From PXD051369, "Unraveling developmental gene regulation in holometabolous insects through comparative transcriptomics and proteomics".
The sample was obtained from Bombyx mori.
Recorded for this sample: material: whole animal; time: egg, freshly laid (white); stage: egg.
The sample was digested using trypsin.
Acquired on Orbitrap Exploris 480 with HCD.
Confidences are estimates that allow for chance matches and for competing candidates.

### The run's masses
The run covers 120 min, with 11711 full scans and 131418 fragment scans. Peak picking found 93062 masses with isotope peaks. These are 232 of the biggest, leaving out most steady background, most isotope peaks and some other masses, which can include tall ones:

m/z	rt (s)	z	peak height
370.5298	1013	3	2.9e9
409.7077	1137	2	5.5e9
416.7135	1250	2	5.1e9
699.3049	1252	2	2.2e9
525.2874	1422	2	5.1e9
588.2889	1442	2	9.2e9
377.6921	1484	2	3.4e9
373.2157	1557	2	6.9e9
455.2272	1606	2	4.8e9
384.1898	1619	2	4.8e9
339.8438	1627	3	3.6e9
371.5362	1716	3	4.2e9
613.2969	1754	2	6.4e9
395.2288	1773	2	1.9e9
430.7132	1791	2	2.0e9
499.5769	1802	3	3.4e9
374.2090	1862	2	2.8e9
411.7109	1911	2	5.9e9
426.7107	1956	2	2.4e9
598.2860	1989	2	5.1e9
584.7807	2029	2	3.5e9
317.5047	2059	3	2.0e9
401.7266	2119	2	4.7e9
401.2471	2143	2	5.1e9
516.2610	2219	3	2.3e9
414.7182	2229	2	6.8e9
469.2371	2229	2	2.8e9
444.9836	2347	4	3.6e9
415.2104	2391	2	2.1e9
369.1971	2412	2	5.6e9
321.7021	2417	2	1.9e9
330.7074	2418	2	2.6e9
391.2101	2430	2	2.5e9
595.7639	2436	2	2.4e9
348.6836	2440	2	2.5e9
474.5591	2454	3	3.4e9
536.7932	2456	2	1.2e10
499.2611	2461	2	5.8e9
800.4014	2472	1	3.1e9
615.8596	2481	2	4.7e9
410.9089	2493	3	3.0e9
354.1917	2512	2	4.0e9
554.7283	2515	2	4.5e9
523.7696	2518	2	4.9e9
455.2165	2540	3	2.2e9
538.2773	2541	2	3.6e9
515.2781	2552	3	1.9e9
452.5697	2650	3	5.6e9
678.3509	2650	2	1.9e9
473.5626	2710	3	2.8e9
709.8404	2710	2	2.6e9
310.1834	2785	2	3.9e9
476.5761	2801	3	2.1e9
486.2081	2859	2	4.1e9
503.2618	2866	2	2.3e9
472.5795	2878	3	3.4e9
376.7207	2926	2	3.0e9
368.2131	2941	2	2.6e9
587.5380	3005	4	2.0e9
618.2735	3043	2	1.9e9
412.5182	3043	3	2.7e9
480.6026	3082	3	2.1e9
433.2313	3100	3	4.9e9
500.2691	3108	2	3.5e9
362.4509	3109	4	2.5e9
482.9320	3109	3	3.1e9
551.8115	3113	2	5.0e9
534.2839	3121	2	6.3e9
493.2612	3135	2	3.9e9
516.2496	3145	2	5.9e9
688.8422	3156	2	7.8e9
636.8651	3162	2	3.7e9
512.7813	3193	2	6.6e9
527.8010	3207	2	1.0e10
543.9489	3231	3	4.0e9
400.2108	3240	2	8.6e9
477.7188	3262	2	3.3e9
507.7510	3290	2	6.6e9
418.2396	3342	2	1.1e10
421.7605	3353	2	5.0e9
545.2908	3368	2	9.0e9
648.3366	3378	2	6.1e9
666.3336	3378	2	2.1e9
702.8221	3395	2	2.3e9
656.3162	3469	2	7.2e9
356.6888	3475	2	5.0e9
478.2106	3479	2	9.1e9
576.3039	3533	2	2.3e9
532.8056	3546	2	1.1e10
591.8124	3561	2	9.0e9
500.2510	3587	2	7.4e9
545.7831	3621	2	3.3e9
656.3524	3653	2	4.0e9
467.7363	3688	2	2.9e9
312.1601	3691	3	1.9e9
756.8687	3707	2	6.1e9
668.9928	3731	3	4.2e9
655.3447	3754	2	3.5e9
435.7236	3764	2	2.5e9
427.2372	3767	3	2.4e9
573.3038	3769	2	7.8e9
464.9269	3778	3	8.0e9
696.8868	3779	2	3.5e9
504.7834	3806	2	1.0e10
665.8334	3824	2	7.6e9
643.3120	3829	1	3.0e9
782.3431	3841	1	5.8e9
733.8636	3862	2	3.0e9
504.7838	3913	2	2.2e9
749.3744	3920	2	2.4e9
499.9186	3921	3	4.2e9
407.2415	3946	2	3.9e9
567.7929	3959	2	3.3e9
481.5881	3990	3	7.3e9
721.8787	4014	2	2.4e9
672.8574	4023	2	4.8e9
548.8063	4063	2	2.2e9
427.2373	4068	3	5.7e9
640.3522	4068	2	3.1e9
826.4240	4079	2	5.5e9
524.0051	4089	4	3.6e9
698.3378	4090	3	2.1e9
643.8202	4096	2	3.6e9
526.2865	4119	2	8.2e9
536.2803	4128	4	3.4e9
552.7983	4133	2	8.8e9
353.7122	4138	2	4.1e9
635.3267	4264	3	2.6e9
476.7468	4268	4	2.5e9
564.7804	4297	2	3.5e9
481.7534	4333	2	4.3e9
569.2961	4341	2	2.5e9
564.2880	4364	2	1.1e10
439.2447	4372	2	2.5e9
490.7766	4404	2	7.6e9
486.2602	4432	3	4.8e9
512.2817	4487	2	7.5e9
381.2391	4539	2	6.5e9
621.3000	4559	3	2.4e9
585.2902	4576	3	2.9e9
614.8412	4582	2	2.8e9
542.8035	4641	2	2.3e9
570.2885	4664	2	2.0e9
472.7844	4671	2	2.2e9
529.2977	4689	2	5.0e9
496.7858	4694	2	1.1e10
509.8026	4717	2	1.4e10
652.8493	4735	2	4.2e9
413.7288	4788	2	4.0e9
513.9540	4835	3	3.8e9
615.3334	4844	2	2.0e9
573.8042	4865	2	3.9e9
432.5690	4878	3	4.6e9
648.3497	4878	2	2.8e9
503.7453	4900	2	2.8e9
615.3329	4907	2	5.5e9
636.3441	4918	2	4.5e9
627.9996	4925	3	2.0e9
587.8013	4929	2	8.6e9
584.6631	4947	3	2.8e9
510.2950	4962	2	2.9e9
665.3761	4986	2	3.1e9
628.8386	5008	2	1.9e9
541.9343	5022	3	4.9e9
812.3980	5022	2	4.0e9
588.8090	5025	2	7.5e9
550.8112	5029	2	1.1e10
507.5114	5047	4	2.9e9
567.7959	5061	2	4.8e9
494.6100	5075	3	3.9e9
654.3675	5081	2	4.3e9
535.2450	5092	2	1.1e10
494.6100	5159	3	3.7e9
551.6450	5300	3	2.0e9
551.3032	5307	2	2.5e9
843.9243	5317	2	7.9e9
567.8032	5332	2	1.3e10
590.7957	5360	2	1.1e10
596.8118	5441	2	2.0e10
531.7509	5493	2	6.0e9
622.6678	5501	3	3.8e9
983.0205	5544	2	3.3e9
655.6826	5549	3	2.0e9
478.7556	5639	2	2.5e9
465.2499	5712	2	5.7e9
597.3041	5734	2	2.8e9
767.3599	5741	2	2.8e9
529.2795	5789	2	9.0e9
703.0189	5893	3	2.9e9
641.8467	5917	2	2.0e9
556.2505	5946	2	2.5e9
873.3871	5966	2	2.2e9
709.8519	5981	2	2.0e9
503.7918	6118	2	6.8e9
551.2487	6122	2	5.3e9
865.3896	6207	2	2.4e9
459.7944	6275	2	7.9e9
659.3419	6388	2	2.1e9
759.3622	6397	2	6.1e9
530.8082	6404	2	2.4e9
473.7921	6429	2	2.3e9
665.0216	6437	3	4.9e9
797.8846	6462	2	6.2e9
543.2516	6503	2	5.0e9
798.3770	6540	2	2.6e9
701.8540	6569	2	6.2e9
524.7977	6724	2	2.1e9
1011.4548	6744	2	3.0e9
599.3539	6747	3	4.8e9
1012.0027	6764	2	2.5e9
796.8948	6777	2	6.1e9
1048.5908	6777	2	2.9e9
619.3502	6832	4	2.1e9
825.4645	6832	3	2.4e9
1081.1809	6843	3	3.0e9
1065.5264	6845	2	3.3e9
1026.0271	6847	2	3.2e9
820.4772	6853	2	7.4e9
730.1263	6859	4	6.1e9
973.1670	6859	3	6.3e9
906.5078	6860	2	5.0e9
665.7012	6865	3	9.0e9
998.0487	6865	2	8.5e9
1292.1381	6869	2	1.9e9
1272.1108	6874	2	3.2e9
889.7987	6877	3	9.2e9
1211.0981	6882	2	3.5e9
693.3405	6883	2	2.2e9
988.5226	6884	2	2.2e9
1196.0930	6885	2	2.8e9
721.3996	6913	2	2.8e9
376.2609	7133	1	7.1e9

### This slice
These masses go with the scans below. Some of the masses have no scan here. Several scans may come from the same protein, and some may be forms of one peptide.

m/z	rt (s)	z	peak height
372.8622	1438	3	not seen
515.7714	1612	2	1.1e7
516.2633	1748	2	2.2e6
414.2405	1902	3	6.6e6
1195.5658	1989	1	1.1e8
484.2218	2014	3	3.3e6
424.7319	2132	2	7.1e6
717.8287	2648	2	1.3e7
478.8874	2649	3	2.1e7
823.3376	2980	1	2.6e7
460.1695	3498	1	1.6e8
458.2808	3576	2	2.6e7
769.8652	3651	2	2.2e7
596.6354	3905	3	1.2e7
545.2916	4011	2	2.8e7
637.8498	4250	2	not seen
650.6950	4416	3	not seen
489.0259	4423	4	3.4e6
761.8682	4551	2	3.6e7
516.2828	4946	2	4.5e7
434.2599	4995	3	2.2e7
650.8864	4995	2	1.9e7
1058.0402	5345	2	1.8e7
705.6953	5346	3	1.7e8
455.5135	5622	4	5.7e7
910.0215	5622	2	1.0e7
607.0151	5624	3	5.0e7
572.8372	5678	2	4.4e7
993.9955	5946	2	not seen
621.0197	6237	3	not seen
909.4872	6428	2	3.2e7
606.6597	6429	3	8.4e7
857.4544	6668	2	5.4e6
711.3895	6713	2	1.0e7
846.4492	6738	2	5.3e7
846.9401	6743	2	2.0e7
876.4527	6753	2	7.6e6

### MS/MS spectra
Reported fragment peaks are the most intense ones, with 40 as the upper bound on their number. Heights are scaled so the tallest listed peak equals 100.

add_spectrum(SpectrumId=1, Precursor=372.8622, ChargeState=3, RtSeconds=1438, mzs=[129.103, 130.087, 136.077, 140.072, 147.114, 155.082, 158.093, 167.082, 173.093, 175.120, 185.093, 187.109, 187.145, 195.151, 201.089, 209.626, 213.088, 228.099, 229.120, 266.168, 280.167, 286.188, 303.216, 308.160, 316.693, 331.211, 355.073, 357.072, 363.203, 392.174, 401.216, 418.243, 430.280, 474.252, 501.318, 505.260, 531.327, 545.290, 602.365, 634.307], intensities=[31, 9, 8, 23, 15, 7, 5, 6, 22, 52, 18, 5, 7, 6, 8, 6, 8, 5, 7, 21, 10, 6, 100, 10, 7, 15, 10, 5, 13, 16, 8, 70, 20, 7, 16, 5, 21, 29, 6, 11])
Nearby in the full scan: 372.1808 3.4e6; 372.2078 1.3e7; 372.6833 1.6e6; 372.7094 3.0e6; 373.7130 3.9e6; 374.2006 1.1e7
Leading candidate: no peptide assigned

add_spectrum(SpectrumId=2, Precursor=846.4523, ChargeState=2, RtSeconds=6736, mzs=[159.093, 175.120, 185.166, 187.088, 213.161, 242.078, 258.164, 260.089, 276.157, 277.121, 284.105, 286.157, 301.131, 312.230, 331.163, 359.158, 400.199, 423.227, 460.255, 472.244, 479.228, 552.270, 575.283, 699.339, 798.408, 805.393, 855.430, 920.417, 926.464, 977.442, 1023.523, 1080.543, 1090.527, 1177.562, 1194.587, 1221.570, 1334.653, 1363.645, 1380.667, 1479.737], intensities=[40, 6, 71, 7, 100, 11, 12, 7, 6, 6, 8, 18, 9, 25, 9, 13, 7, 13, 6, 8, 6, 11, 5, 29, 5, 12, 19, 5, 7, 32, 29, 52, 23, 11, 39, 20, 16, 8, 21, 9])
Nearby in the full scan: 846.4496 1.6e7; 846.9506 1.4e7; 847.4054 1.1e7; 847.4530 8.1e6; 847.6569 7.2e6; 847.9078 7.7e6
Leading candidate: VIVWNGPAGVFEFEK - 99%
Protein: Phosphoglycerate kinase (A0A8R2AUN3)
Peak labels:
276.16 → y_2 +EK
423.23 → y_3 +F
552.27 → y_4 +E
699.34 → y_5 +F
798.41 → y_6 +V
855.43 → y_7 +G
926.46 → y_8 +A
1023.52 → y_9 +P
1080.54 → y_10 +G
1194.59 → y_11 +N
1380.67 → y_12 +W
1479.74 → y_13 +V
213.16 → b_2 +VI
312.23 → b_3 +V
1177.56 → y_11-NH3
1363.65 → y_12-NH3
185.17 → a_2
277.12 → int. FE
286.16 → int. VW
301.13 → int. WN
400.20 → int. VWN
159.09 → Imm-W
Likely also present: DSGVLMLGDMVDEVGR (2+, m/z 846.91): y_1 175.12, b_3 260.09, b_4 359.16, y_4 460.26, b_5 472.24, y_5 575.28, y_7 805.39, y_8 920.42, y_9 977.44, y_10 1090.53, y_11 1221.57, y_12 1334.65

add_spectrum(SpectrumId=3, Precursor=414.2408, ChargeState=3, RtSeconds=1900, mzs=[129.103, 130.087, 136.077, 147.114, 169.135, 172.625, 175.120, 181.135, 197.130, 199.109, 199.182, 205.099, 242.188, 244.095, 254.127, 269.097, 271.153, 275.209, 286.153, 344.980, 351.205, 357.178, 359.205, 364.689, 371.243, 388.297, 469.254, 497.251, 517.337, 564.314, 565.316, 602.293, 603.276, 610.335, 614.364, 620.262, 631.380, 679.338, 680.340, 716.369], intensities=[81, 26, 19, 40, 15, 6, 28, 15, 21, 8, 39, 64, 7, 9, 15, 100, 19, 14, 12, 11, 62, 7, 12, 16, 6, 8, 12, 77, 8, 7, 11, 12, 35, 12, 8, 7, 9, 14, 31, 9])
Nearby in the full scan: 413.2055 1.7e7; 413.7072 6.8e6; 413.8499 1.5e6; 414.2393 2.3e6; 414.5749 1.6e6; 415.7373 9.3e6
Leading candidate: NRPEINELKK - 99%
Protein: Enoyl-[acyl-carrier-protein] reductase, mitochondrial (A0A8R2GAA2)
Peak labels:
147.11 → y_1 +K
275.21 → y_2 +K
388.30 → y_3 +L
517.34 → y_4 +E
631.38 → y_5 +N
271.15 → b_2 +NR
497.25 → b_4 +PE
610.34 → b_5 +I
129.10 → y_1-H2O
130.09 → y_1-NH3
254.13 → b_2-NH3
469.25 → a_4
357.18 → int. EIN

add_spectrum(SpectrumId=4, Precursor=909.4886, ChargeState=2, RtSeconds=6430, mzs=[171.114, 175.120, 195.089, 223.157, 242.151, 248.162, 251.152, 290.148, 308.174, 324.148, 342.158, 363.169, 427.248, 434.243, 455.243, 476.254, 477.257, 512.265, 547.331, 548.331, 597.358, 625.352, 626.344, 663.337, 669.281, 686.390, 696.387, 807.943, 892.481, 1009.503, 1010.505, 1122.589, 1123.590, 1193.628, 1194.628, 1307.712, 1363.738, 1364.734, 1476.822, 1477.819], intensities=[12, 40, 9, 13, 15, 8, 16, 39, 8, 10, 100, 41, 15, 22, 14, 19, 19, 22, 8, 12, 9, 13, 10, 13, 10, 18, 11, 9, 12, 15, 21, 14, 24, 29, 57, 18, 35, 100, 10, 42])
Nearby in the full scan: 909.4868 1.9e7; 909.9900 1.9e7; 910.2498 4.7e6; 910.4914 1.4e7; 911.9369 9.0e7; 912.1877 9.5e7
Leading candidate: FGHLGIAINLITYDDR - 99%
Protein: RNA helicase (A0A8R2LZM7)
Peak labels:
175.12 → y_1 +R
290.15 → y_2 +D
669.28 → y_5 +TYD
1009.50 → y_8 +NLI
1122.59 → y_9 +I
1193.63 → y_10 +A
1363.74 → y_12 +GI
1476.82 → y_13 +L
342.16 → b_3 +FGH
455.24 → b_4 +L
512.27 → b_5 +G
625.35 → b_6 +I
696.39 → b_7 +A
324.15 → b_3-H2O
427.25 → a_4
597.36 → a_6
242.15 → int. GIA
308.17 → int. GHL

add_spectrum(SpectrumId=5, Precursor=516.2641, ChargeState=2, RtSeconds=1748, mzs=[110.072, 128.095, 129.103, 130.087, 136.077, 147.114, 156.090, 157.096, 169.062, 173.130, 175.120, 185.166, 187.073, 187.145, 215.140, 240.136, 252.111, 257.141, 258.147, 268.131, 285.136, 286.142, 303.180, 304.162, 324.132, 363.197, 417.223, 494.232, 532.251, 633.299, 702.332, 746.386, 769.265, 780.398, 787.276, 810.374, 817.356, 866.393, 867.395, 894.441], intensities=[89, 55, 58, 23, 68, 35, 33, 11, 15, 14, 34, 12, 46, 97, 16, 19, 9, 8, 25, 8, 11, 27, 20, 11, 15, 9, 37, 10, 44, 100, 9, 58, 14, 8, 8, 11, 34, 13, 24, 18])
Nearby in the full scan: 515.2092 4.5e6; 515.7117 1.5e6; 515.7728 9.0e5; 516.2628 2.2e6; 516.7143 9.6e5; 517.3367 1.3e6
Leading candidate: EGVITN(deam)NQR - 95%
Protein: Phosphoglycerate kinase (A0A8R2AUN3)
Peak labels:
175.12 → y_1 +R
303.18 → y_2 +Q
417.22 → y_3 +N
532.25 → y_4 +N(deam)
633.30 → y_5 +T
746.39 → y_6 +I
187.07 → b_2 +EG
286.14 → b_3 +V
169.06 → b_2-H2O
268.13 → b_3-H2O
258.15 → a_3

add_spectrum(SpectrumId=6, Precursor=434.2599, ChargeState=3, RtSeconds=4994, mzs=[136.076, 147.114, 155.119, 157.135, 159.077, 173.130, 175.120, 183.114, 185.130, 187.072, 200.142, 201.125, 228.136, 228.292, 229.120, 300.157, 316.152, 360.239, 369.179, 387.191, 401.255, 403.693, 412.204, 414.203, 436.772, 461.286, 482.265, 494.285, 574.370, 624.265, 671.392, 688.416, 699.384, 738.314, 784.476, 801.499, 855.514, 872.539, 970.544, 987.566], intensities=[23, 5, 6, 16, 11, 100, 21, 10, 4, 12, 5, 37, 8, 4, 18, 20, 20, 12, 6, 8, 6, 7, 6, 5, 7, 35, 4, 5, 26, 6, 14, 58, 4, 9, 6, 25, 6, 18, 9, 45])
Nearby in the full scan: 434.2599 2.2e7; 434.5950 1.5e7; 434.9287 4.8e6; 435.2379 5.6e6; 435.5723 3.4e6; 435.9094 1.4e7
Leading candidate: LSIDALNLTGKR - 99%
Protein: Phosphoglycerate kinase (A0A8R2AUN3)
Peak labels:
175.12 → y_1 +R
360.24 → y_3 +GK
461.29 → y_4 +T
574.37 → y_5 +L
688.42 → y_6 +N
801.50 → y_7 +L
401.26 → y_7++
872.54 → y_8 +A
436.77 → y_8++
987.57 → y_9 +D
494.29 → y_9++
201.13 → b_2 +LS
671.39 → y_6-NH3
784.48 → y_7-NH3
855.51 → y_8-NH3
970.54 → y_9-NH3
183.11 → b_2-H2O
482.27 → b_5-H2O
173.13 → a_2
157.14 → int. AL-CO
159.08 → int. TG
185.13 → int. AL
187.07 → int. DA
200.14 → int. LN-CO
228.14 → int. LN
229.12 → int. ID
300.16 → int. IDA
316.15 → int. SID
387.19 → int. SIDA
414.20 → int. DALN

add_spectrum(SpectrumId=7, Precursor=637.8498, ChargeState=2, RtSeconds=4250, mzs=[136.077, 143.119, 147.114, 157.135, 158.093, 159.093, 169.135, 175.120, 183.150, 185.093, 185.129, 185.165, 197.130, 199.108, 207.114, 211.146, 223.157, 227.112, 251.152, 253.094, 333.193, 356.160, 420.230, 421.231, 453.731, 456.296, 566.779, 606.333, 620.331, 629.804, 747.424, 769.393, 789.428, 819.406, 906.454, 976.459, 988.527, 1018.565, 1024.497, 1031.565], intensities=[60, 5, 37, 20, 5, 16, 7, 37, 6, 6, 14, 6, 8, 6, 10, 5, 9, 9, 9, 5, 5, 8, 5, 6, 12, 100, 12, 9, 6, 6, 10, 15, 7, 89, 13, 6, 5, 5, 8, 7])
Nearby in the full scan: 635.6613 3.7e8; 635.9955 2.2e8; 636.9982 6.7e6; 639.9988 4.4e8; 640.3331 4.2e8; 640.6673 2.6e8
Leading candidate: SRELFADPIAR - 90%
Protein: Phosphoglycerate kinase (A0A8R2AUN3)
Peak labels:
175.12 → y_1 +R
456.30 → y_4 +PIA
789.43 → y_7 +FAD
1031.57 → y_9 +EL
819.41 → b_7
158.09 → y_1-NH3
227.11 → b_2-NH3
356.16 → b_3-NH3
157.14 → int. IA-CO
183.15 → int. PI-CO
185.13 → int. IA
211.15 → int. PI

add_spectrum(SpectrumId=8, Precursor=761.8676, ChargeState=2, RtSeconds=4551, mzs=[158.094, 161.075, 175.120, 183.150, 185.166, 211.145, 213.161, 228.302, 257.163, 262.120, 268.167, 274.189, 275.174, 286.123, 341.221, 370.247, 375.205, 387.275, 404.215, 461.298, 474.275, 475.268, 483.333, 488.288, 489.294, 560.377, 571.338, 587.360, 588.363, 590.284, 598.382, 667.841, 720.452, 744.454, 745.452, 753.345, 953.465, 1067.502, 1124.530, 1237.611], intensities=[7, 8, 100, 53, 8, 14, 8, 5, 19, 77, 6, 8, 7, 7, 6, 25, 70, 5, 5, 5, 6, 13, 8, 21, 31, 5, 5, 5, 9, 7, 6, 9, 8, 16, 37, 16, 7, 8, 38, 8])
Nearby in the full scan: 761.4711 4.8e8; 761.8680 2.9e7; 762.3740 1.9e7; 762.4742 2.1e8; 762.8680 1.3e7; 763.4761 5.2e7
Leading candidate: GMPIGNSLYDAEGAK - 99%
Protein: Phosphoglycerate kinase (A0A8R2AUN3)
Peak labels:
275.17 → y_3 +GAK
404.22 → y_4 +E
590.28 → y_6 +DA
753.35 → y_7 +Y
953.47 → y_9 +SL
1067.50 → y_10 +N
1124.53 → y_11 +G
1237.61 → y_12 +I
667.84 → y_13++ +P
286.12 → b_3 +GMP
257.16 → y_3-H2O
161.08 → a_2

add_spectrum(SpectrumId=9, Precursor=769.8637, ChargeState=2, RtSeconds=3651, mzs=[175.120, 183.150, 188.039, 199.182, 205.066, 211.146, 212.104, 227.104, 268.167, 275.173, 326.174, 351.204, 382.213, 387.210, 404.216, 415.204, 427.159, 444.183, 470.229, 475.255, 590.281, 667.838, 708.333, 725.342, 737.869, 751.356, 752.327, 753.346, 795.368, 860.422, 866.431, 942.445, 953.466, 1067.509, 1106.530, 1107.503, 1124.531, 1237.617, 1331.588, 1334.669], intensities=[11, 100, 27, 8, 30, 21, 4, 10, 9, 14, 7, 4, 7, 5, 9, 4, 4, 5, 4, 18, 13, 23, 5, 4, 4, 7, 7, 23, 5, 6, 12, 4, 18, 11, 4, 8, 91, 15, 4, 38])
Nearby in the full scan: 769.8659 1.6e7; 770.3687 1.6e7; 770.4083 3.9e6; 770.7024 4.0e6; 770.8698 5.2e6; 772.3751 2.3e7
Relative to scan 8, this peptide measures about 15.99 Da heavier. Recurring here: that scan's y_4, y_6, y_7, y_9, y_10, y_11, y_12 and y_13++.
Leading candidate: GM(ox)PIGNSLYDAEGAK - 99%
Protein: Phosphoglycerate kinase (A0A8R2AUN3)
Peak labels:
275.17 → y_3 +GAK
404.22 → y_4 +E
475.26 → y_5 +A
590.28 → y_6 +D
753.35 → y_7 +Y
866.43 → y_8 +L
953.47 → y_9 +S
1067.51 → y_10 +N
1124.53 → y_11 +G
1237.62 → y_12 +I
1334.67 → y_13 +P
667.84 → y_13++
205.07 → b_2 +GM(ox)
415.20 → b_4 +PI
1107.50 → y_11-NH3
351.20 → b_4-CH4SO
387.21 → a_4
737.87 → precursor-CH4SO++
183.15 → int. PI-CO
211.15 → int. PI
268.17 → int. PIG
382.21 → int. PIGN

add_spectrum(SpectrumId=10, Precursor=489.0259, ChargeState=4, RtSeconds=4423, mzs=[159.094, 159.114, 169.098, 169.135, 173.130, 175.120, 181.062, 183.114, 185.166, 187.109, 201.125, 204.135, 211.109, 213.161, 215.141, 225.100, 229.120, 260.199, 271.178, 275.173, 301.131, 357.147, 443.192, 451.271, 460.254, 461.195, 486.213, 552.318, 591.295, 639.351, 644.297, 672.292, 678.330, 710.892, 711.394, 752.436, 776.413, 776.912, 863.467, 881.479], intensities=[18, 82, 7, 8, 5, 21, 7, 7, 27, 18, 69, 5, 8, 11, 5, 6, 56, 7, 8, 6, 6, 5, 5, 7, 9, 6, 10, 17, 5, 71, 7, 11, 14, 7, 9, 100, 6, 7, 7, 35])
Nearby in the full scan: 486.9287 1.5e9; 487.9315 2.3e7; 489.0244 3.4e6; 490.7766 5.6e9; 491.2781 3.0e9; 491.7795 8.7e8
Leading candidate: SVVLMSHLGRPDGQVNLK via the M+3 peak - 60%
Protein: Phosphoglycerate kinase (A0A8R2AUN3), if the peptide is right
Peak labels:
260.20 → y_2 +LK
710.89 → y_13++
776.41 → y_14++ +M
187.11 → b_2 +SV
169.10 → b_2-H2O
159.11 → a_2
711.39 → y_13++ isotope
776.91 → y_14++ isotope

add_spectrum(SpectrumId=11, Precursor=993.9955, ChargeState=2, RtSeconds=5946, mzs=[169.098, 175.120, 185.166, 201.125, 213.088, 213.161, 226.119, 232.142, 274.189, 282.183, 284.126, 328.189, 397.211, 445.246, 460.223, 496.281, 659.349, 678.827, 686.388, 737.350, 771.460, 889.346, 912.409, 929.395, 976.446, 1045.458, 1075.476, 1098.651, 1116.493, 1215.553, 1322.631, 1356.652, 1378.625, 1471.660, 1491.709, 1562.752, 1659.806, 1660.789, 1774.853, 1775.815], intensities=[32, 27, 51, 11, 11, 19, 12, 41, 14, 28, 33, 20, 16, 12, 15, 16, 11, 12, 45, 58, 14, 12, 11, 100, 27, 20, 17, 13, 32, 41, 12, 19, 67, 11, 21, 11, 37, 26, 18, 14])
Leading candidate: VIDPALYVARPEDEDLGD - 99%
Protein: RNA helicase (A0A8R2LZM7)
Peak labels:
889.35 → y_8
1045.46 → y_9 +R
1116.49 → y_10 +A
1215.55 → y_11 +V
1378.63 → y_12 +Y
1491.71 → y_13 +L
1562.75 → y_14 +A
1659.81 → y_15 +P
1774.85 → y_16 +D
213.16 → b_2 +VI
328.19 → b_3 +D
496.28 → b_5 +PA
1098.65 → b_10
737.35 → y_13-H2O++
185.17 → a_2
169.10 → int. PA
213.09 → int. DP
282.18 → int. PAL
284.13 → int. DPA
397.21 → int. IDPA
445.25 → int. PALY

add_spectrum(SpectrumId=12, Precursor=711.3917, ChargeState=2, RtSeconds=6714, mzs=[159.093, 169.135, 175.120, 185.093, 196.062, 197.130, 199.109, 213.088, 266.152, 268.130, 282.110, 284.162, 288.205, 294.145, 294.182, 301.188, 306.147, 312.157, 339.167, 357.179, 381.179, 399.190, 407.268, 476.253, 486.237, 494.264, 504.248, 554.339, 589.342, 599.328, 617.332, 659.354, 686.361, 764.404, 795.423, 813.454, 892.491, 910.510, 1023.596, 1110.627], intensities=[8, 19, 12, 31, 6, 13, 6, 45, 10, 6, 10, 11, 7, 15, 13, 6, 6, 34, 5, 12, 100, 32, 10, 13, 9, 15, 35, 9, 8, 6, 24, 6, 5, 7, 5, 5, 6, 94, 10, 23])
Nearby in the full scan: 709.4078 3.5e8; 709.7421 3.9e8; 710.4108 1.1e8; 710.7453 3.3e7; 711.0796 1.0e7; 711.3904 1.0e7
Leading candidate: DPVSIPTSAFIFK - 99%
Protein: Enoyl-[acyl-carrier-protein] reductase, mitochondrial (A0A8R2GAA2)
Peak labels:
294.18 → y_2 +FK
407.27 → y_3 +I
554.34 → y_4 +F
813.45 → y_7 +TSA
910.51 → y_8 +P
1023.60 → y_9 +I
1110.63 → y_10 +S
213.09 → b_2 +DP
312.16 → b_3 +V
399.19 → b_4 +S
892.49 → y_8-H2O
294.15 → b_3-H2O
381.18 → b_4-H2O
494.26 → b_5-H2O
185.09 → a_2
284.16 → a_3
169.14 → int. PV-CO
197.13 → int. PV
199.11 → int. PT
306.15 → int. SAF
357.18 → int. PTSA
504.25 → int. PTSAF
617.33 → int. PTSAFI

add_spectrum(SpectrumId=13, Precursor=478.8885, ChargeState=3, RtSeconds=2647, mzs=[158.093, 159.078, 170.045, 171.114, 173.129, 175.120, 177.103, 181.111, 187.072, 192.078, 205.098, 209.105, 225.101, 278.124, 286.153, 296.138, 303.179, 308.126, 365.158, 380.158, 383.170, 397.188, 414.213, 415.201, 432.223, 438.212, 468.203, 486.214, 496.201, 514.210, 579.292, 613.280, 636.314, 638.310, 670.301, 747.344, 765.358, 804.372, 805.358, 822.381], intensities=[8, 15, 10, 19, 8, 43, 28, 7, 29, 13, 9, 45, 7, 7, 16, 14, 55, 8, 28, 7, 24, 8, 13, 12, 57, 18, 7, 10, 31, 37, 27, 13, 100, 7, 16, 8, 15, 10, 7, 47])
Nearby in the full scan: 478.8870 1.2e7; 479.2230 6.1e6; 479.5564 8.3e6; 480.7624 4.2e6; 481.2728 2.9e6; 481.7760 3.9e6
Leading candidate: AHSSMVGEGFEQR - 99%
Protein: Phosphoglycerate kinase (A0A8R2AUN3)
Peak labels:
175.12 → y_1 +R
303.18 → y_2 +Q
432.22 → y_3 +E
579.29 → y_4 +F
636.31 → y_5 +G
765.36 → y_6 +E
822.38 → y_7 +G
209.11 → b_2 +AH
296.14 → b_3 +S
383.17 → b_4 +S
514.21 → b_5 +M
613.28 → b_6 +V
670.30 → b_7 +G
158.09 → y_1-NH3
286.15 → y_2-NH3
414.21 → y_3-H2O
415.20 → y_3-NH3
747.34 → y_6-H2O
804.37 → y_7-H2O
805.36 → y_7-NH3
278.12 → b_3-H2O
365.16 → b_4-H2O
496.20 → b_5-H2O
181.11 → a_2
486.21 → a_5
159.08 → int. GE-CO
177.10 → int. GF-CO
187.07 → int. GE
205.10 → int. GF
225.10 → int. HS

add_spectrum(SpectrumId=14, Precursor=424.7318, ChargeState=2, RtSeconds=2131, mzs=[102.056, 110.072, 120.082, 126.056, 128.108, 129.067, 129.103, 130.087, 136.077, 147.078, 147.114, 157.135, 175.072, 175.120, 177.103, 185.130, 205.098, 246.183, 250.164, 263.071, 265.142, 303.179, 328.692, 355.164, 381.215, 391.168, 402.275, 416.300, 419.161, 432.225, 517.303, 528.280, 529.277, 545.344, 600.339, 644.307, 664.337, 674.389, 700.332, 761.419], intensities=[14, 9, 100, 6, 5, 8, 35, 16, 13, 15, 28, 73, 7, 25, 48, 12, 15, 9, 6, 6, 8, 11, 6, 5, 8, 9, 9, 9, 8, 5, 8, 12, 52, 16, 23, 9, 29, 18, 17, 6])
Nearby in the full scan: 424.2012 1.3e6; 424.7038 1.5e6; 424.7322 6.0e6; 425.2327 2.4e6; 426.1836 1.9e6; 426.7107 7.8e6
Leading candidate: AIM(ox)DGVVK - 99%
Protein: Phosphoglycerate kinase (A0A8R2AUN3)
Peak labels:
147.11 → y_1 +K
246.18 → y_2 +V
402.28 → y_4 +GV
517.30 → y_5 +D
664.34 → y_6 +M(ox)
185.13 → b_2 +AI
129.10 → y_1-H2O
130.09 → y_1-NH3
600.34 → y_6-CH4SO
157.14 → a_2
419.16 → int. M(ox)DGV

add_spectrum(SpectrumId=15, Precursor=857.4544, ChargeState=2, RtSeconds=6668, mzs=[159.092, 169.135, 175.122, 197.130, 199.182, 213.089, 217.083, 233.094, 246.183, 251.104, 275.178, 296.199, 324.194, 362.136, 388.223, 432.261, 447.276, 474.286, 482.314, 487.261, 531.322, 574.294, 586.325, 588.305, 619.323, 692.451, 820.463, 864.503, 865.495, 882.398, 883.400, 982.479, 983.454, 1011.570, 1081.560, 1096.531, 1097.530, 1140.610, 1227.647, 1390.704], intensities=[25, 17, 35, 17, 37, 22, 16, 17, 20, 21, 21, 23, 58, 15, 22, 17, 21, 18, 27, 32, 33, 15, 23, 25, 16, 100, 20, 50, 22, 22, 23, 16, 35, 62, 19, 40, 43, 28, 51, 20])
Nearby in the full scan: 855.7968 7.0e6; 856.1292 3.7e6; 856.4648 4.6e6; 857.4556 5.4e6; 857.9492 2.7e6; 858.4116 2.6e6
Leading candidate: (pyro)-QLVYSEFGDPLHVVK - 99%
Protein: Enoyl-[acyl-carrier-protein] reductase, mitochondrial (A0A8R2GAA2)
Peak labels:
246.18 → y_2 +VK
482.31 → y_4 +HV
692.45 → y_6 +PL
864.50 → y_8 +GD
1011.57 → y_9 +F
1140.61 → y_10 +E
1227.65 → y_11 +S
1390.70 → y_12 +Y
324.19 → b_3 +(pyro)-QLV
487.26 → b_4 +Y
574.29 → b_5 +S
197.13 → a_2
296.20 → a_3
213.09 → int. DP
217.08 → int. SE
233.09 → int. YS-H2O
251.10 → int. YS
447.28 → int. PLHV

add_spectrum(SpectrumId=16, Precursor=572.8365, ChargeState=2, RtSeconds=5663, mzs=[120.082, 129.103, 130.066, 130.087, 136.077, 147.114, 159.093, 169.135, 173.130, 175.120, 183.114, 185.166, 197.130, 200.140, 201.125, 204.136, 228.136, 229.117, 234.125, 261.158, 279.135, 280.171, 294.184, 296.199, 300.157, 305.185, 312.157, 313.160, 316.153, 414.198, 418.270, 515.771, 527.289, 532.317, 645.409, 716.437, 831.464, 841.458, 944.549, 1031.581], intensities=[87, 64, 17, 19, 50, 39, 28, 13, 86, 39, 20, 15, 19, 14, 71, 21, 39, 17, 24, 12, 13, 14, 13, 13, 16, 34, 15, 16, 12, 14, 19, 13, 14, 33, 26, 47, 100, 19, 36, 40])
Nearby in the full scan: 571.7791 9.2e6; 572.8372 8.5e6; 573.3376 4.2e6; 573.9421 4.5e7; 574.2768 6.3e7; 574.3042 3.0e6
Against scan 6, the neutral mass is about 156.10 Da lighter. Shared peaks include scan 6's b_2. Shifted by that mass: scan 6's y_3 to 204.14 (y_2 here), y_4 to 305.19 (y_3 here), y_5 to 418.27 (y_4 here), y_6 to 532.32 (y_5 here), y_8 to 716.44 (y_7 here).
Leading candidate: LSIDALNLTGK - 99%
Protein: Phosphoglycerate kinase (A0A8R2AUN3)
Peak labels:
147.11 → y_1 +K
204.14 → y_2 +G
305.19 → y_3 +T
418.27 → y_4 +L
532.32 → y_5 +N
716.44 → y_7 +AL
831.46 → y_8 +D
944.55 → y_9 +I
1031.58 → y_10 +S
201.13 → b_2 +LS
129.10 → y_1-H2O
130.09 → y_1-NH3
183.11 → b_2-H2O
296.20 → b_3-H2O
173.13 → a_2
200.14 → int. LN-CO
228.14 → int. LN
300.16 → int. IDA
316.15 → int. SID

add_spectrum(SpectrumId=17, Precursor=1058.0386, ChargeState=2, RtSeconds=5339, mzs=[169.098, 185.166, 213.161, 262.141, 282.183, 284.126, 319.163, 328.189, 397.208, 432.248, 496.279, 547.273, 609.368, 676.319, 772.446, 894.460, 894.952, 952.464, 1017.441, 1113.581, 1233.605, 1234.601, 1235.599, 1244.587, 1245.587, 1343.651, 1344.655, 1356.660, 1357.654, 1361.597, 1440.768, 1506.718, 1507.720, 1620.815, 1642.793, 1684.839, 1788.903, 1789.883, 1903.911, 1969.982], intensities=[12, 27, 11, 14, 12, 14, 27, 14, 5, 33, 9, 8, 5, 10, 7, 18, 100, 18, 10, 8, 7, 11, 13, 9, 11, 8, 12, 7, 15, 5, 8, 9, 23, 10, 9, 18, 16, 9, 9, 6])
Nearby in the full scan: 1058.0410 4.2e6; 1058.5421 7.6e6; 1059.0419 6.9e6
Compared with scan 11, the neutral mass is about 128.09 Da heavier. Shared peaks include scan 11's b_2, b_3 and b_5. Moved by the same mass: scan 11's y_8 to 1017.44 (y_9 here), y_10 to 1244.59 (y_11 here), y_11 to 1343.65 (y_12 here), y_12 to 1506.72 (y_13 here).
Leading candidate: VIDPALYVARPEDEDLGDK - 99%
Protein: RNA helicase (A0A8R2LZM7)
Peak labels:
262.14 → y_2 +DK
319.16 → y_3 +G
432.25 → y_4 +L
547.27 → y_5 +D
676.32 → y_6 +E
1017.44 → y_9 +PED
1244.59 → y_11 +AR
1343.65 → y_12 +V
1506.72 → y_13 +Y
213.16 → b_2 +VI
328.19 → b_3 +D
496.28 → b_5 +PA
609.37 → b_6 +L
185.17 → a_2
282.18 → int. PAL
284.13 → int. DPA
397.21 → int. IDPA
1245.59 → y_11 isotope
1344.66 → y_12 isotope

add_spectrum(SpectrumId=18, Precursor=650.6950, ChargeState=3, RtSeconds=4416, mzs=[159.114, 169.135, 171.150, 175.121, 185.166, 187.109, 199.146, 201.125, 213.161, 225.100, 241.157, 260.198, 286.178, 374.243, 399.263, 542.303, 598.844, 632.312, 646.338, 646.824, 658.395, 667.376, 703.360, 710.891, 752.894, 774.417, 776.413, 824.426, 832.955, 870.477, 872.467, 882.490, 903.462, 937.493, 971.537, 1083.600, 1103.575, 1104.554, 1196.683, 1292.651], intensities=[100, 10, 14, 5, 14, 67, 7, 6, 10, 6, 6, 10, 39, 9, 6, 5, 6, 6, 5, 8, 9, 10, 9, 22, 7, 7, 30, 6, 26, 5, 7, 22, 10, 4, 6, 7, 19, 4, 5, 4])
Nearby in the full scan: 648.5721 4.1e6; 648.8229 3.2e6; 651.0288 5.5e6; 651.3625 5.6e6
Leading candidate: SVVLMSHLGRPDGQVNLK - 99%
Protein: Phosphoglycerate kinase (A0A8R2AUN3)
Peak labels:
260.20 → y_2 +LK
374.24 → y_3 +N
658.40 → y_6 +GQV
870.48 → y_8 +PD
1083.60 → y_10 +GR
542.30 → y_10++
1196.68 → y_11 +L
598.84 → y_11++
667.38 → y_12++ +H
710.89 → y_13++ +S
776.41 → y_14++ +M
832.96 → y_15++ +L
882.49 → y_16++ +V
187.11 → b_2 +SV
286.18 → b_3 +V
399.26 → b_4 +L
159.11 → a_2
171.15 → int. VV-CO
185.17 → int. VL-CO
199.15 → int. VV
213.16 → int. VL
225.10 → int. SH

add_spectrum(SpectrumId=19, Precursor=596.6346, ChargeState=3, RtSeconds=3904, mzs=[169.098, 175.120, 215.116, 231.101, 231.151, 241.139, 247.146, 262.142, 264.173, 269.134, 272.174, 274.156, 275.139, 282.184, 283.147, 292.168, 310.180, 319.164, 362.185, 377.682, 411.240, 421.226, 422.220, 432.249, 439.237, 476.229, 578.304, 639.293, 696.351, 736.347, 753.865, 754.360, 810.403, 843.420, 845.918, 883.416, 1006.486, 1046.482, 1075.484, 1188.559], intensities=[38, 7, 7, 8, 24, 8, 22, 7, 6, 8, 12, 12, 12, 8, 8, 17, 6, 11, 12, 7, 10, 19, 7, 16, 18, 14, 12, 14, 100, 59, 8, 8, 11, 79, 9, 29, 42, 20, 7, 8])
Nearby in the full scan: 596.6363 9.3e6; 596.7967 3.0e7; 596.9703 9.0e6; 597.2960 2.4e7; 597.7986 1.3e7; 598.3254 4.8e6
Against scan 17, the neutral mass is about 327.18 Da lighter. Shared peaks include scan 17's y_2, y_3 and y_4. Moved by the same mass: that scan's b_5 to 169.10 (b_2 here), b_6 to 282.18 (b_3 here).
Leading candidate: PALYVARPEDEDLGDK - 90%
Protein: RNA helicase (A0A8R2LZM7)
Peak labels:
262.14 → y_2 +DK
319.16 → y_3 +G
432.25 → y_4 +L
753.87 → y_13++
810.40 → y_14++ +L
845.92 → y_15++ +A
169.10 → b_2 +PA
282.18 → b_3 +L
264.17 → b_3-H2O
754.36 → y_13++ isotope

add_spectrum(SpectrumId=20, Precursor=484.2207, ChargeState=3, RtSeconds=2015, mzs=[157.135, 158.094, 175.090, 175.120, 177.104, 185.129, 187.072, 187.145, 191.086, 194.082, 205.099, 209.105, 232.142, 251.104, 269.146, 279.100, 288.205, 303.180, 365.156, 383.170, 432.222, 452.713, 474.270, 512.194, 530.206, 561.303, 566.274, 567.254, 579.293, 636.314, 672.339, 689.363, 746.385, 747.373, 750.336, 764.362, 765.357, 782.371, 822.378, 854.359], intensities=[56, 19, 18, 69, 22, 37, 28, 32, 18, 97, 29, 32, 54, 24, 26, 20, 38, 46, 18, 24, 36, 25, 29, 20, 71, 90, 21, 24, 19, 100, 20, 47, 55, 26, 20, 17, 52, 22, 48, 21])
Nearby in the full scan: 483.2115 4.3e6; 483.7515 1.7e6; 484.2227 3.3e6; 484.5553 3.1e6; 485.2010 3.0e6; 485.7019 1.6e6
Relative to scan 13, the neutral mass is about 16.00 Da heavier. Shared peaks include scan 13's b_4, y_1, y_2, y_3, y_4, y_5, y_6 and y_7. Shifted by that mass: that scan's b_5 to 530.21.
Leading candidate: AHSSM(ox)VGEGFEQR - 99%
Protein: Phosphoglycerate kinase (A0A8R2AUN3)
Peak labels:
175.12 → y_1 +R
303.18 → y_2 +Q
432.22 → y_3 +E
579.29 → y_4 +F
636.31 → y_5 +G
765.36 → y_6 +E
822.38 → y_7 +G
209.11 → b_2 +AH
383.17 → b_4 +SS
530.21 → b_5 +M(ox)
158.09 → y_1-NH3
452.71 → y_8-NH3++
365.16 → b_4-H2O
512.19 → b_5-H2O
854.36 → b_9-H2O
177.10 → int. GF-CO
187.07 → int. GE
205.10 → int. GF

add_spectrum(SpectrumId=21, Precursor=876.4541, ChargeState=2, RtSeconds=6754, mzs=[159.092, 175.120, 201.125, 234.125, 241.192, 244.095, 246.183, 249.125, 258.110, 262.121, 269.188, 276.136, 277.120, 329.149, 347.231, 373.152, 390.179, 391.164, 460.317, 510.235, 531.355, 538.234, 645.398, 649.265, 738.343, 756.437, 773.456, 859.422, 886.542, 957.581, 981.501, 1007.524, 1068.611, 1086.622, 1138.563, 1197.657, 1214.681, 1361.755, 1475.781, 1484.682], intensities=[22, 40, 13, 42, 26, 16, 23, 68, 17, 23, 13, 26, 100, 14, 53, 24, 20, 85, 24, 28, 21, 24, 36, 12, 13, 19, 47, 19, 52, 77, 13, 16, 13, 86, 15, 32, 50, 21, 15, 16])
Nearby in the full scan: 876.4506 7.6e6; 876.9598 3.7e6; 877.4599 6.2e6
Leading candidate: FENFQEALQNALTVK - 99%
Protein: Enoyl-[acyl-carrier-protein] reductase, mitochondrial (A0A8R2GAA2)
Peak labels:
246.18 → y_2 +VK
347.23 → y_3 +T
460.32 → y_4 +L
531.36 → y_5 +A
645.40 → y_6 +N
773.46 → y_7 +Q
886.54 → y_8 +L
957.58 → y_9 +A
1086.62 → y_10 +E
1214.68 → y_11 +Q
1361.76 → y_12 +F
1475.78 → y_13 +N
277.12 → b_2 +FE
391.16 → b_3 +N
538.23 → b_4 +F
756.44 → y_7-NH3
1068.61 → y_10-H2O
1197.66 → y_11-NH3
373.15 → b_3-H2O
649.27 → b_5-NH3
249.13 → a_2
510.24 → a_4
201.13 → int. TV
234.13 → int. NF-CO
244.10 → int. EN
258.11 → int. QE
262.12 → int. NF
276.14 → int. FQ
329.15 → int. QEA
390.18 → int. NFQ

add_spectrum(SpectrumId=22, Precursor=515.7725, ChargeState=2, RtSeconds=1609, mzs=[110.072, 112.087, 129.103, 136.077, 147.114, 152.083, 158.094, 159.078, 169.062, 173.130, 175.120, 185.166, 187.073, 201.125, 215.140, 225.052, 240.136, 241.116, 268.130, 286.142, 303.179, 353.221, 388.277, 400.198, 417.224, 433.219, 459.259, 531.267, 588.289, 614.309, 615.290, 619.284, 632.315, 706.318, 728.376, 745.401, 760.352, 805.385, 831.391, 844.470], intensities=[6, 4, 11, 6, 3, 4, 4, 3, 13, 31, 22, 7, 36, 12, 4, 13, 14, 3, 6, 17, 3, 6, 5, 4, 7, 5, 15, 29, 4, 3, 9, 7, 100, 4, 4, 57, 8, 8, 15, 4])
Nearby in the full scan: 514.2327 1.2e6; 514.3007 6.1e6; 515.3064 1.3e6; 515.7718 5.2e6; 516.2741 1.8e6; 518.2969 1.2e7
Against scan 5, this peptide measures about 0.98 Da lighter. The peaks in common include scan 5's b_2, b_3, y_1, y_2 and y_3. Shifted by that mass: that scan's y_4 to 531.27, y_5 to 632.32, y_6 to 745.40.
Leading candidate: EGVITNNQR - 99%
Protein: Phosphoglycerate kinase (A0A8R2AUN3)
Peak labels:
175.12 → y_1 +R
303.18 → y_2 +Q
417.22 → y_3 +N
531.27 → y_4 +N
632.32 → y_5 +T
745.40 → y_6 +I
844.47 → y_7 +V
187.07 → b_2 +EG
286.14 → b_3 +V
158.09 → y_1-NH3
400.20 → y_3-NH3
615.29 → y_5-NH3
728.38 → y_6-NH3
169.06 → b_2-H2O
268.13 → b_3-H2O
159.08 → a_2
215.14 → int. IT
112.09 → Imm-R-NH3

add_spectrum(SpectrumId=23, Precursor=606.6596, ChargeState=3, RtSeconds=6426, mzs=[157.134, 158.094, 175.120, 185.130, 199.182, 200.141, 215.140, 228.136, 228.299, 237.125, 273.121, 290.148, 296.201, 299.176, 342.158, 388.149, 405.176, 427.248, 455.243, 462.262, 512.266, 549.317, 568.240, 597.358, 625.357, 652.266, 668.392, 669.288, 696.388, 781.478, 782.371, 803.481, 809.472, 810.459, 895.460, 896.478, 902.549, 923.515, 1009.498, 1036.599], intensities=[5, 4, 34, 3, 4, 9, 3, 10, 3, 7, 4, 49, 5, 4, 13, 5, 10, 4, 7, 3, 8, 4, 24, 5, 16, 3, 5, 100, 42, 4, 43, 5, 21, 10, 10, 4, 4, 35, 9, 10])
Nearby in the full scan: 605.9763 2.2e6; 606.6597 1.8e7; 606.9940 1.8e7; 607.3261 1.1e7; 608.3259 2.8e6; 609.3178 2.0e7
The same neutral mass as scan 4, in a different charge state and at about the same time. Shared peaks include that scan's b_3, b_4, b_5, b_7, y_1, y_2, y_5 and y_8.
Leading candidate: FGHLGIAINLITYDDR - 99%
Protein: RNA helicase (A0A8R2LZM7)
Peak labels:
175.12 → y_1 +R
290.15 → y_2 +D
405.18 → y_3 +D
568.24 → y_4 +Y
669.29 → y_5 +T
782.37 → y_6 +I
895.46 → y_7 +L
1009.50 → y_8 +N
342.16 → b_3 +FGH
455.24 → b_4 +L
512.27 → b_5 +G
696.39 → b_7 +IA
809.47 → b_8 +I
923.52 → b_9 +N
462.26 → b_9++
1036.60 → b_10 +L
158.09 → y_1-NH3
273.12 → y_2-NH3
388.15 → y_3-NH3
652.27 → y_5-NH3
427.25 → a_4
668.39 → a_7
781.48 → a_8
157.13 → int. IA-CO
185.13 → int. IA
200.14 → int. IN-CO
215.14 → int. IT
228.14 → int. IN

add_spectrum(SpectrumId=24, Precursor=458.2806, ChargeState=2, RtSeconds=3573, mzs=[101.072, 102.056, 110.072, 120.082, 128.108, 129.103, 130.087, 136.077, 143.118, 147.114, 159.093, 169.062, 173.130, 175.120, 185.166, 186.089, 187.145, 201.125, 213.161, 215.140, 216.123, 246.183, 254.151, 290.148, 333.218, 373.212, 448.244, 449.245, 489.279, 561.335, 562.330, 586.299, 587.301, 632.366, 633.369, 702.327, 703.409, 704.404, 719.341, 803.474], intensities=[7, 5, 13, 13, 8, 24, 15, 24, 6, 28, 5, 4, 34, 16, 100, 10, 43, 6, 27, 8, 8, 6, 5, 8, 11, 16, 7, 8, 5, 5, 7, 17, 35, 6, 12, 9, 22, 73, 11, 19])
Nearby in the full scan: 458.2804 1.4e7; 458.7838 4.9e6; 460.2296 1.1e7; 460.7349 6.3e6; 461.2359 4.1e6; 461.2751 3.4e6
Leading candidate: IVAALDSVK - 99%
Protein: Phosphoglycerate kinase (A0A8R2AUN3)
Peak labels:
147.11 → y_1 +K
246.18 → y_2 +V
333.22 → y_3 +S
448.24 → y_4 +D
561.34 → y_5 +L
632.37 → y_6 +A
703.41 → y_7 +A
213.16 → b_2 +IV
129.10 → y_1-H2O
130.09 → y_1-NH3
185.17 → a_2

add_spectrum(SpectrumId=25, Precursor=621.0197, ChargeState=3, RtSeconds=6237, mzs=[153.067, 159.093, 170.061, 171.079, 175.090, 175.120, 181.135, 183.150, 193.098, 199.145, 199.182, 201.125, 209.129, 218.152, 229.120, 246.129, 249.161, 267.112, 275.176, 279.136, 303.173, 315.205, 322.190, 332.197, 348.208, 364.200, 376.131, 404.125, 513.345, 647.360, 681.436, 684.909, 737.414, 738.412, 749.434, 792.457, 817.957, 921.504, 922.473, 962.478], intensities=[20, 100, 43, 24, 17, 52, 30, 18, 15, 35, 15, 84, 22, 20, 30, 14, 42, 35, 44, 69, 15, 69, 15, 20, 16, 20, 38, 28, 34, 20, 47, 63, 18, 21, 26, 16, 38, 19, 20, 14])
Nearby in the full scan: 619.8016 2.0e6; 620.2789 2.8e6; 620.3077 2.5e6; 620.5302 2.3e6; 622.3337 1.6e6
Leading candidate: (ac)-ALHEPERPFLAILGGAK - 35%
Protein: Phosphoglycerate kinase (A0A8R2AUN3), if the peptide is right
Peak labels:
218.15 → y_2 +AK
275.18 → y_3 +G
332.20 → y_4 +G
315.21 → y_7++ +AIL
684.91 → y_13++
749.43 → y_14++ +E
817.96 → y_15++ +H
364.20 → b_3 +(ac)-ALH
201.13 → y_2-NH3
209.13 → b_2-H2O
199.15 → a_2

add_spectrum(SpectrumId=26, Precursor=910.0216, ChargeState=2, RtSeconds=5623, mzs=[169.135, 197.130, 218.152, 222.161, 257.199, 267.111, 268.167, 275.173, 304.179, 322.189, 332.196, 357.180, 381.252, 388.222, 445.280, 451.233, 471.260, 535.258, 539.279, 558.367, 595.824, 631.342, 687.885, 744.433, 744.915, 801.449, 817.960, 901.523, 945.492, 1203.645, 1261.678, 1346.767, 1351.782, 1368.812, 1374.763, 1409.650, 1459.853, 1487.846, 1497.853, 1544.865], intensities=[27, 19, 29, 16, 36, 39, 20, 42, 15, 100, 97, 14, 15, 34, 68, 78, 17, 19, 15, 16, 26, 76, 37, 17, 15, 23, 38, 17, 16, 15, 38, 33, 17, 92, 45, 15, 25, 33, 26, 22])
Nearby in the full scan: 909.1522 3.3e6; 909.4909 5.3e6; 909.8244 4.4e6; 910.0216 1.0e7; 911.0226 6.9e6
Leading candidate: ALHEPERPFLAILGGAK - 99%
Protein: Phosphoglycerate kinase (A0A8R2AUN3)
Peak labels:
218.15 → y_2 +AK
275.17 → y_3 +G
332.20 → y_4 +G
445.28 → y_5 +L
558.37 → y_6 +I
1368.81 → y_13
1497.85 → y_14 +E
817.96 → y_15++ +H
322.19 → b_3 +ALH
451.23 → b_4 +E
539.28 → b_9++
595.82 → b_10++ +L
1261.68 → b_11 +A
631.34 → b_11++
1374.76 → b_12 +I
687.89 → b_12++
1487.85 → b_13 +L
744.43 → b_13++
1544.87 → b_14 +G
801.45 → b_15++ +G
1351.78 → y_13-NH3
304.18 → b_3-H2O
1346.77 → a_12
1459.85 → a_13
267.11 → int. HE

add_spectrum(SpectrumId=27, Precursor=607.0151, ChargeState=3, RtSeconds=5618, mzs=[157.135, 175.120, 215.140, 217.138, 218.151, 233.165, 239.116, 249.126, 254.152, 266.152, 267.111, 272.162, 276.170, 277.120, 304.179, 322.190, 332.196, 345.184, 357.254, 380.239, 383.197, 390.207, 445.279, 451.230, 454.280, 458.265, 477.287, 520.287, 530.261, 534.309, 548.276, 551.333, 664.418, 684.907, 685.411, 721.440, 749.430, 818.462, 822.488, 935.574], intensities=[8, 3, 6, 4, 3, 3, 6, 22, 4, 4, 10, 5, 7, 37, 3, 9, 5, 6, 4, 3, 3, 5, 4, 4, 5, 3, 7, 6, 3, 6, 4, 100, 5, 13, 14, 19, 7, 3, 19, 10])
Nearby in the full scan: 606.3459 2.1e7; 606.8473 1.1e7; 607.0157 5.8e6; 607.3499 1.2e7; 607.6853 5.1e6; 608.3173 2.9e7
The same neutral mass as scan 26, at another charge and at about the same time. Recurring here: that scan's b_3, b_4, y_2, y_4 and y_5.
Leading candidate: ALHEPERPFLAILGGAK - 90%
Protein: Phosphoglycerate kinase (A0A8R2AUN3)
Peak labels:
218.15 → y_2 +AK
332.20 → y_4 +GG
445.28 → y_5 +L
684.91 → y_13++
749.43 → y_14++ +E
322.19 → b_3 +ALH
451.23 → b_4 +E
304.18 → b_3-H2O
157.14 → a_2
685.41 → y_13++ isotope

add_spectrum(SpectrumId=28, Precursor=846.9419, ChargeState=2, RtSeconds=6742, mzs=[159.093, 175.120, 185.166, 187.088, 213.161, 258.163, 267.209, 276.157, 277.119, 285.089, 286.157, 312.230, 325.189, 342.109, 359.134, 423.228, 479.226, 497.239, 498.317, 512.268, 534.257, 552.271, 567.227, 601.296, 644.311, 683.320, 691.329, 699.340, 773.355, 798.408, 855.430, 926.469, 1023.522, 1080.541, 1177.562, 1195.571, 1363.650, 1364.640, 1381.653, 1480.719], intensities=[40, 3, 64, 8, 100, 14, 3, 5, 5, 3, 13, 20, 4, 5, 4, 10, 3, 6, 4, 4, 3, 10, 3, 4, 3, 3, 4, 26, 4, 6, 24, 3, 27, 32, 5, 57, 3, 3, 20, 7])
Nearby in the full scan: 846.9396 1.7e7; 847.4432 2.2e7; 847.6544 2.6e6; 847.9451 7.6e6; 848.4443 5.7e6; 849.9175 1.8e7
Against scan 2, the neutral mass is about 0.98 Da heavier. Shared peaks include scan 2's y_3, y_4, y_5, y_6, y_7, y_8, y_9 and y_10. Shifted by that mass: scan 2's y_11 to 1195.57, y_12 to 1381.65, y_13 to 1480.72.
Leading candidate: VIVWN(deam)GPAGVFEFEK - 99%
Protein: Phosphoglycerate kinase (A0A8R2AUN3)
Peak labels:
276.16 → y_2 +EK
423.23 → y_3 +F
552.27 → y_4 +E
699.34 → y_5 +F
798.41 → y_6 +V
855.43 → y_7 +G
926.47 → y_8 +A
1023.52 → y_9 +P
512.27 → y_9++
1080.54 → y_10 +G
1195.57 → y_11 +N(deam)
1381.65 → y_12 +W
691.33 → y_12++
1480.72 → y_13 +V
213.16 → b_2 +VI
312.23 → b_3 +V
534.26 → y_4-H2O
1177.56 → y_11-H2O
1363.65 → y_12-H2O
185.17 → a_2
258.16 → int. VW-CO
277.12 → int. FE
286.16 → int. VW
325.19 → int. PAGV
159.09 → Imm-W

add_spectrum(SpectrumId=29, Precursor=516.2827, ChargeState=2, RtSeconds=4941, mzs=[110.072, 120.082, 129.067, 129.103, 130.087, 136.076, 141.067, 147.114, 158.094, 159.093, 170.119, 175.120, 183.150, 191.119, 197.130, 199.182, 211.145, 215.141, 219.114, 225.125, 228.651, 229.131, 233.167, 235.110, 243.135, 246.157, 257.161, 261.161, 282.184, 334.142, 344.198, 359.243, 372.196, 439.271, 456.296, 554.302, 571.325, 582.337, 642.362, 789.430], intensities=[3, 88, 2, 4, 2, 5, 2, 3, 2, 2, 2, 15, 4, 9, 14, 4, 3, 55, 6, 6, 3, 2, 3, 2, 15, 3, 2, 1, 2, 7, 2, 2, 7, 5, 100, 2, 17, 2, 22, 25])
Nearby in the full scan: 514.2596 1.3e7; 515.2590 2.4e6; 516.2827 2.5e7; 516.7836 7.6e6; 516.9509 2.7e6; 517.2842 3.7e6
Relative to scan 7, the neutral mass is about 243.13 Da lighter. Shared peaks include scan 7's y_1, y_4 and y_7.
Leading candidate: ELFADPIAR - 99%
Protein: Phosphoglycerate kinase (A0A8R2AUN3)
Peak labels:
175.12 → y_1 +R
246.16 → y_2 +A
359.24 → y_3 +I
456.30 → y_4 +P
228.65 → y_4++
571.33 → y_5 +D
642.36 → y_6 +A
789.43 → y_7 +F
243.14 → b_2 +EL
158.09 → y_1-NH3
229.13 → y_2-NH3
439.27 → y_4-NH3
554.30 → y_5-NH3
225.13 → b_2-H2O
372.20 → b_3-H2O
215.14 → a_2
183.15 → int. PI-CO
191.12 → int. FA-CO
211.15 → int. PI
219.11 → int. FA
233.17 → int. LF-CO
261.16 → int. LF
282.18 → int. PIA
334.14 → int. FAD
120.08 → Imm-F

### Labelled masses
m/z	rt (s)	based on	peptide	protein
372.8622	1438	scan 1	no label	-
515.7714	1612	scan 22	EGVITNNQR	Phosphoglycerate kinase (A0A8R2AUN3)
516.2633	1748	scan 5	EGVITN(deam)NQR	Phosphoglycerate kinase (A0A8R2AUN3)
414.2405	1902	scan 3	NRPEINELKK	Enoyl-[acyl-carrier-protein] reductase, mitochondrial (A0A8R2GAA2)
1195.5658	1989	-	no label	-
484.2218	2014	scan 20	AHSSM(ox)VGEGFEQR	Phosphoglycerate kinase (A0A8R2AUN3)
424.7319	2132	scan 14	AIM(ox)DGVVK	Phosphoglycerate kinase (A0A8R2AUN3)
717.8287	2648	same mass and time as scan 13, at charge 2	AHSSMVGEGFEQR	Phosphoglycerate kinase (A0A8R2AUN3)
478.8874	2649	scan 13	AHSSMVGEGFEQR	Phosphoglycerate kinase (A0A8R2AUN3)
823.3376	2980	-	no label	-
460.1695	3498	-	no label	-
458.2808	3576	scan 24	IVAALDSVK	Phosphoglycerate kinase (A0A8R2AUN3)
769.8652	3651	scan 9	GM(ox)PIGNSLYDAEGAK	Phosphoglycerate kinase (A0A8R2AUN3)
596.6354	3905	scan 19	PALYVARPEDEDLGDK	RNA helicase (A0A8R2LZM7)
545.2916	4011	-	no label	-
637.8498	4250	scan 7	SRELFADPIAR	Phosphoglycerate kinase (A0A8R2AUN3)
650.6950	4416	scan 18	SVVLMSHLGRPDGQVNLK	Phosphoglycerate kinase (A0A8R2AUN3)
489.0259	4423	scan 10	SVVLMSHLGRPDGQVNLK via the M+3 peak (uncertain)	Phosphoglycerate kinase (A0A8R2AUN3), if the peptide is right
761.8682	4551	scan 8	GMPIGNSLYDAEGAK	Phosphoglycerate kinase (A0A8R2AUN3)
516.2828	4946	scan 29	ELFADPIAR	Phosphoglycerate kinase (A0A8R2AUN3)
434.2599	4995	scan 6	LSIDALNLTGKR	Phosphoglycerate kinase (A0A8R2AUN3)
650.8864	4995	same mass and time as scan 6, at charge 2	LSIDALNLTGKR	Phosphoglycerate kinase (A0A8R2AUN3)
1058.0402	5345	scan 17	VIDPALYVARPEDEDLGDK	RNA helicase (A0A8R2LZM7)
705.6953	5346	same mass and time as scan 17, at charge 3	VIDPALYVARPEDEDLGDK	RNA helicase (A0A8R2LZM7)
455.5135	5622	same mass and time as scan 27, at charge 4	ALHEPERPFLAILGGAK	Phosphoglycerate kinase (A0A8R2AUN3)
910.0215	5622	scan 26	ALHEPERPFLAILGGAK	Phosphoglycerate kinase (A0A8R2AUN3)
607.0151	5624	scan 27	ALHEPERPFLAILGGAK	Phosphoglycerate kinase (A0A8R2AUN3)
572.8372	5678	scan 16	LSIDALNLTGK	Phosphoglycerate kinase (A0A8R2AUN3)
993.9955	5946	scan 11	VIDPALYVARPEDEDLGD	RNA helicase (A0A8R2LZM7)
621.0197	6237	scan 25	(ac)-ALHEPERPFLAILGGAK (only a guess)	Phosphoglycerate kinase (A0A8R2AUN3), if the peptide is right
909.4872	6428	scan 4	FGHLGIAINLITYDDR	RNA helicase (A0A8R2LZM7)
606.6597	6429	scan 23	FGHLGIAINLITYDDR	RNA helicase (A0A8R2LZM7)
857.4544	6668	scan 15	(pyro)-QLVYSEFGDPLHVVK	Enoyl-[acyl-carrier-protein] reductase, mitochondrial (A0A8R2GAA2)
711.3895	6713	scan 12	DPVSIPTSAFIFK	Enoyl-[acyl-carrier-protein] reductase, mitochondrial (A0A8R2GAA2)
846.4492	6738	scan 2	VIVWNGPAGVFEFEK	Phosphoglycerate kinase (A0A8R2AUN3)
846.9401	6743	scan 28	VIVWN(deam)GPAGVFEFEK	Phosphoglycerate kinase (A0A8R2AUN3)
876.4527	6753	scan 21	FENFQEALQNALTVK	Enoyl-[acyl-carrier-protein] reductase, mitochondrial (A0A8R2GAA2)

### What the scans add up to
- Scans 2, 5, 6, 7, 8, 9, 13, 14, 16, 18, 20, 22, 24, 26, 27, 28 and 29: 12 peptides of Phosphoglycerate kinase (A0A8R2AUN3). These scans cover residues 6-17, 30-47, 56-73, 170-182, 198-214, 248-262, 318-328, 331-345 and 352-359 of its 415 residues. Scans 10 and 25 may belong here too.
- Scans 3, 12, 15 and 21: 4 peptides of Enoyl-[acyl-carrier-protein] reductase, mitochondrial (A0A8R2GAA2). These scans cover residues 35-49, 207-216, 280-292 and 339-353 of its 639 residues.
- Scans 4, 11, 17, 19 and 23: 4 peptides of RNA helicase (A0A8R2LZM7). These scans cover residues 388-403 and 423-441 of its 441 residues.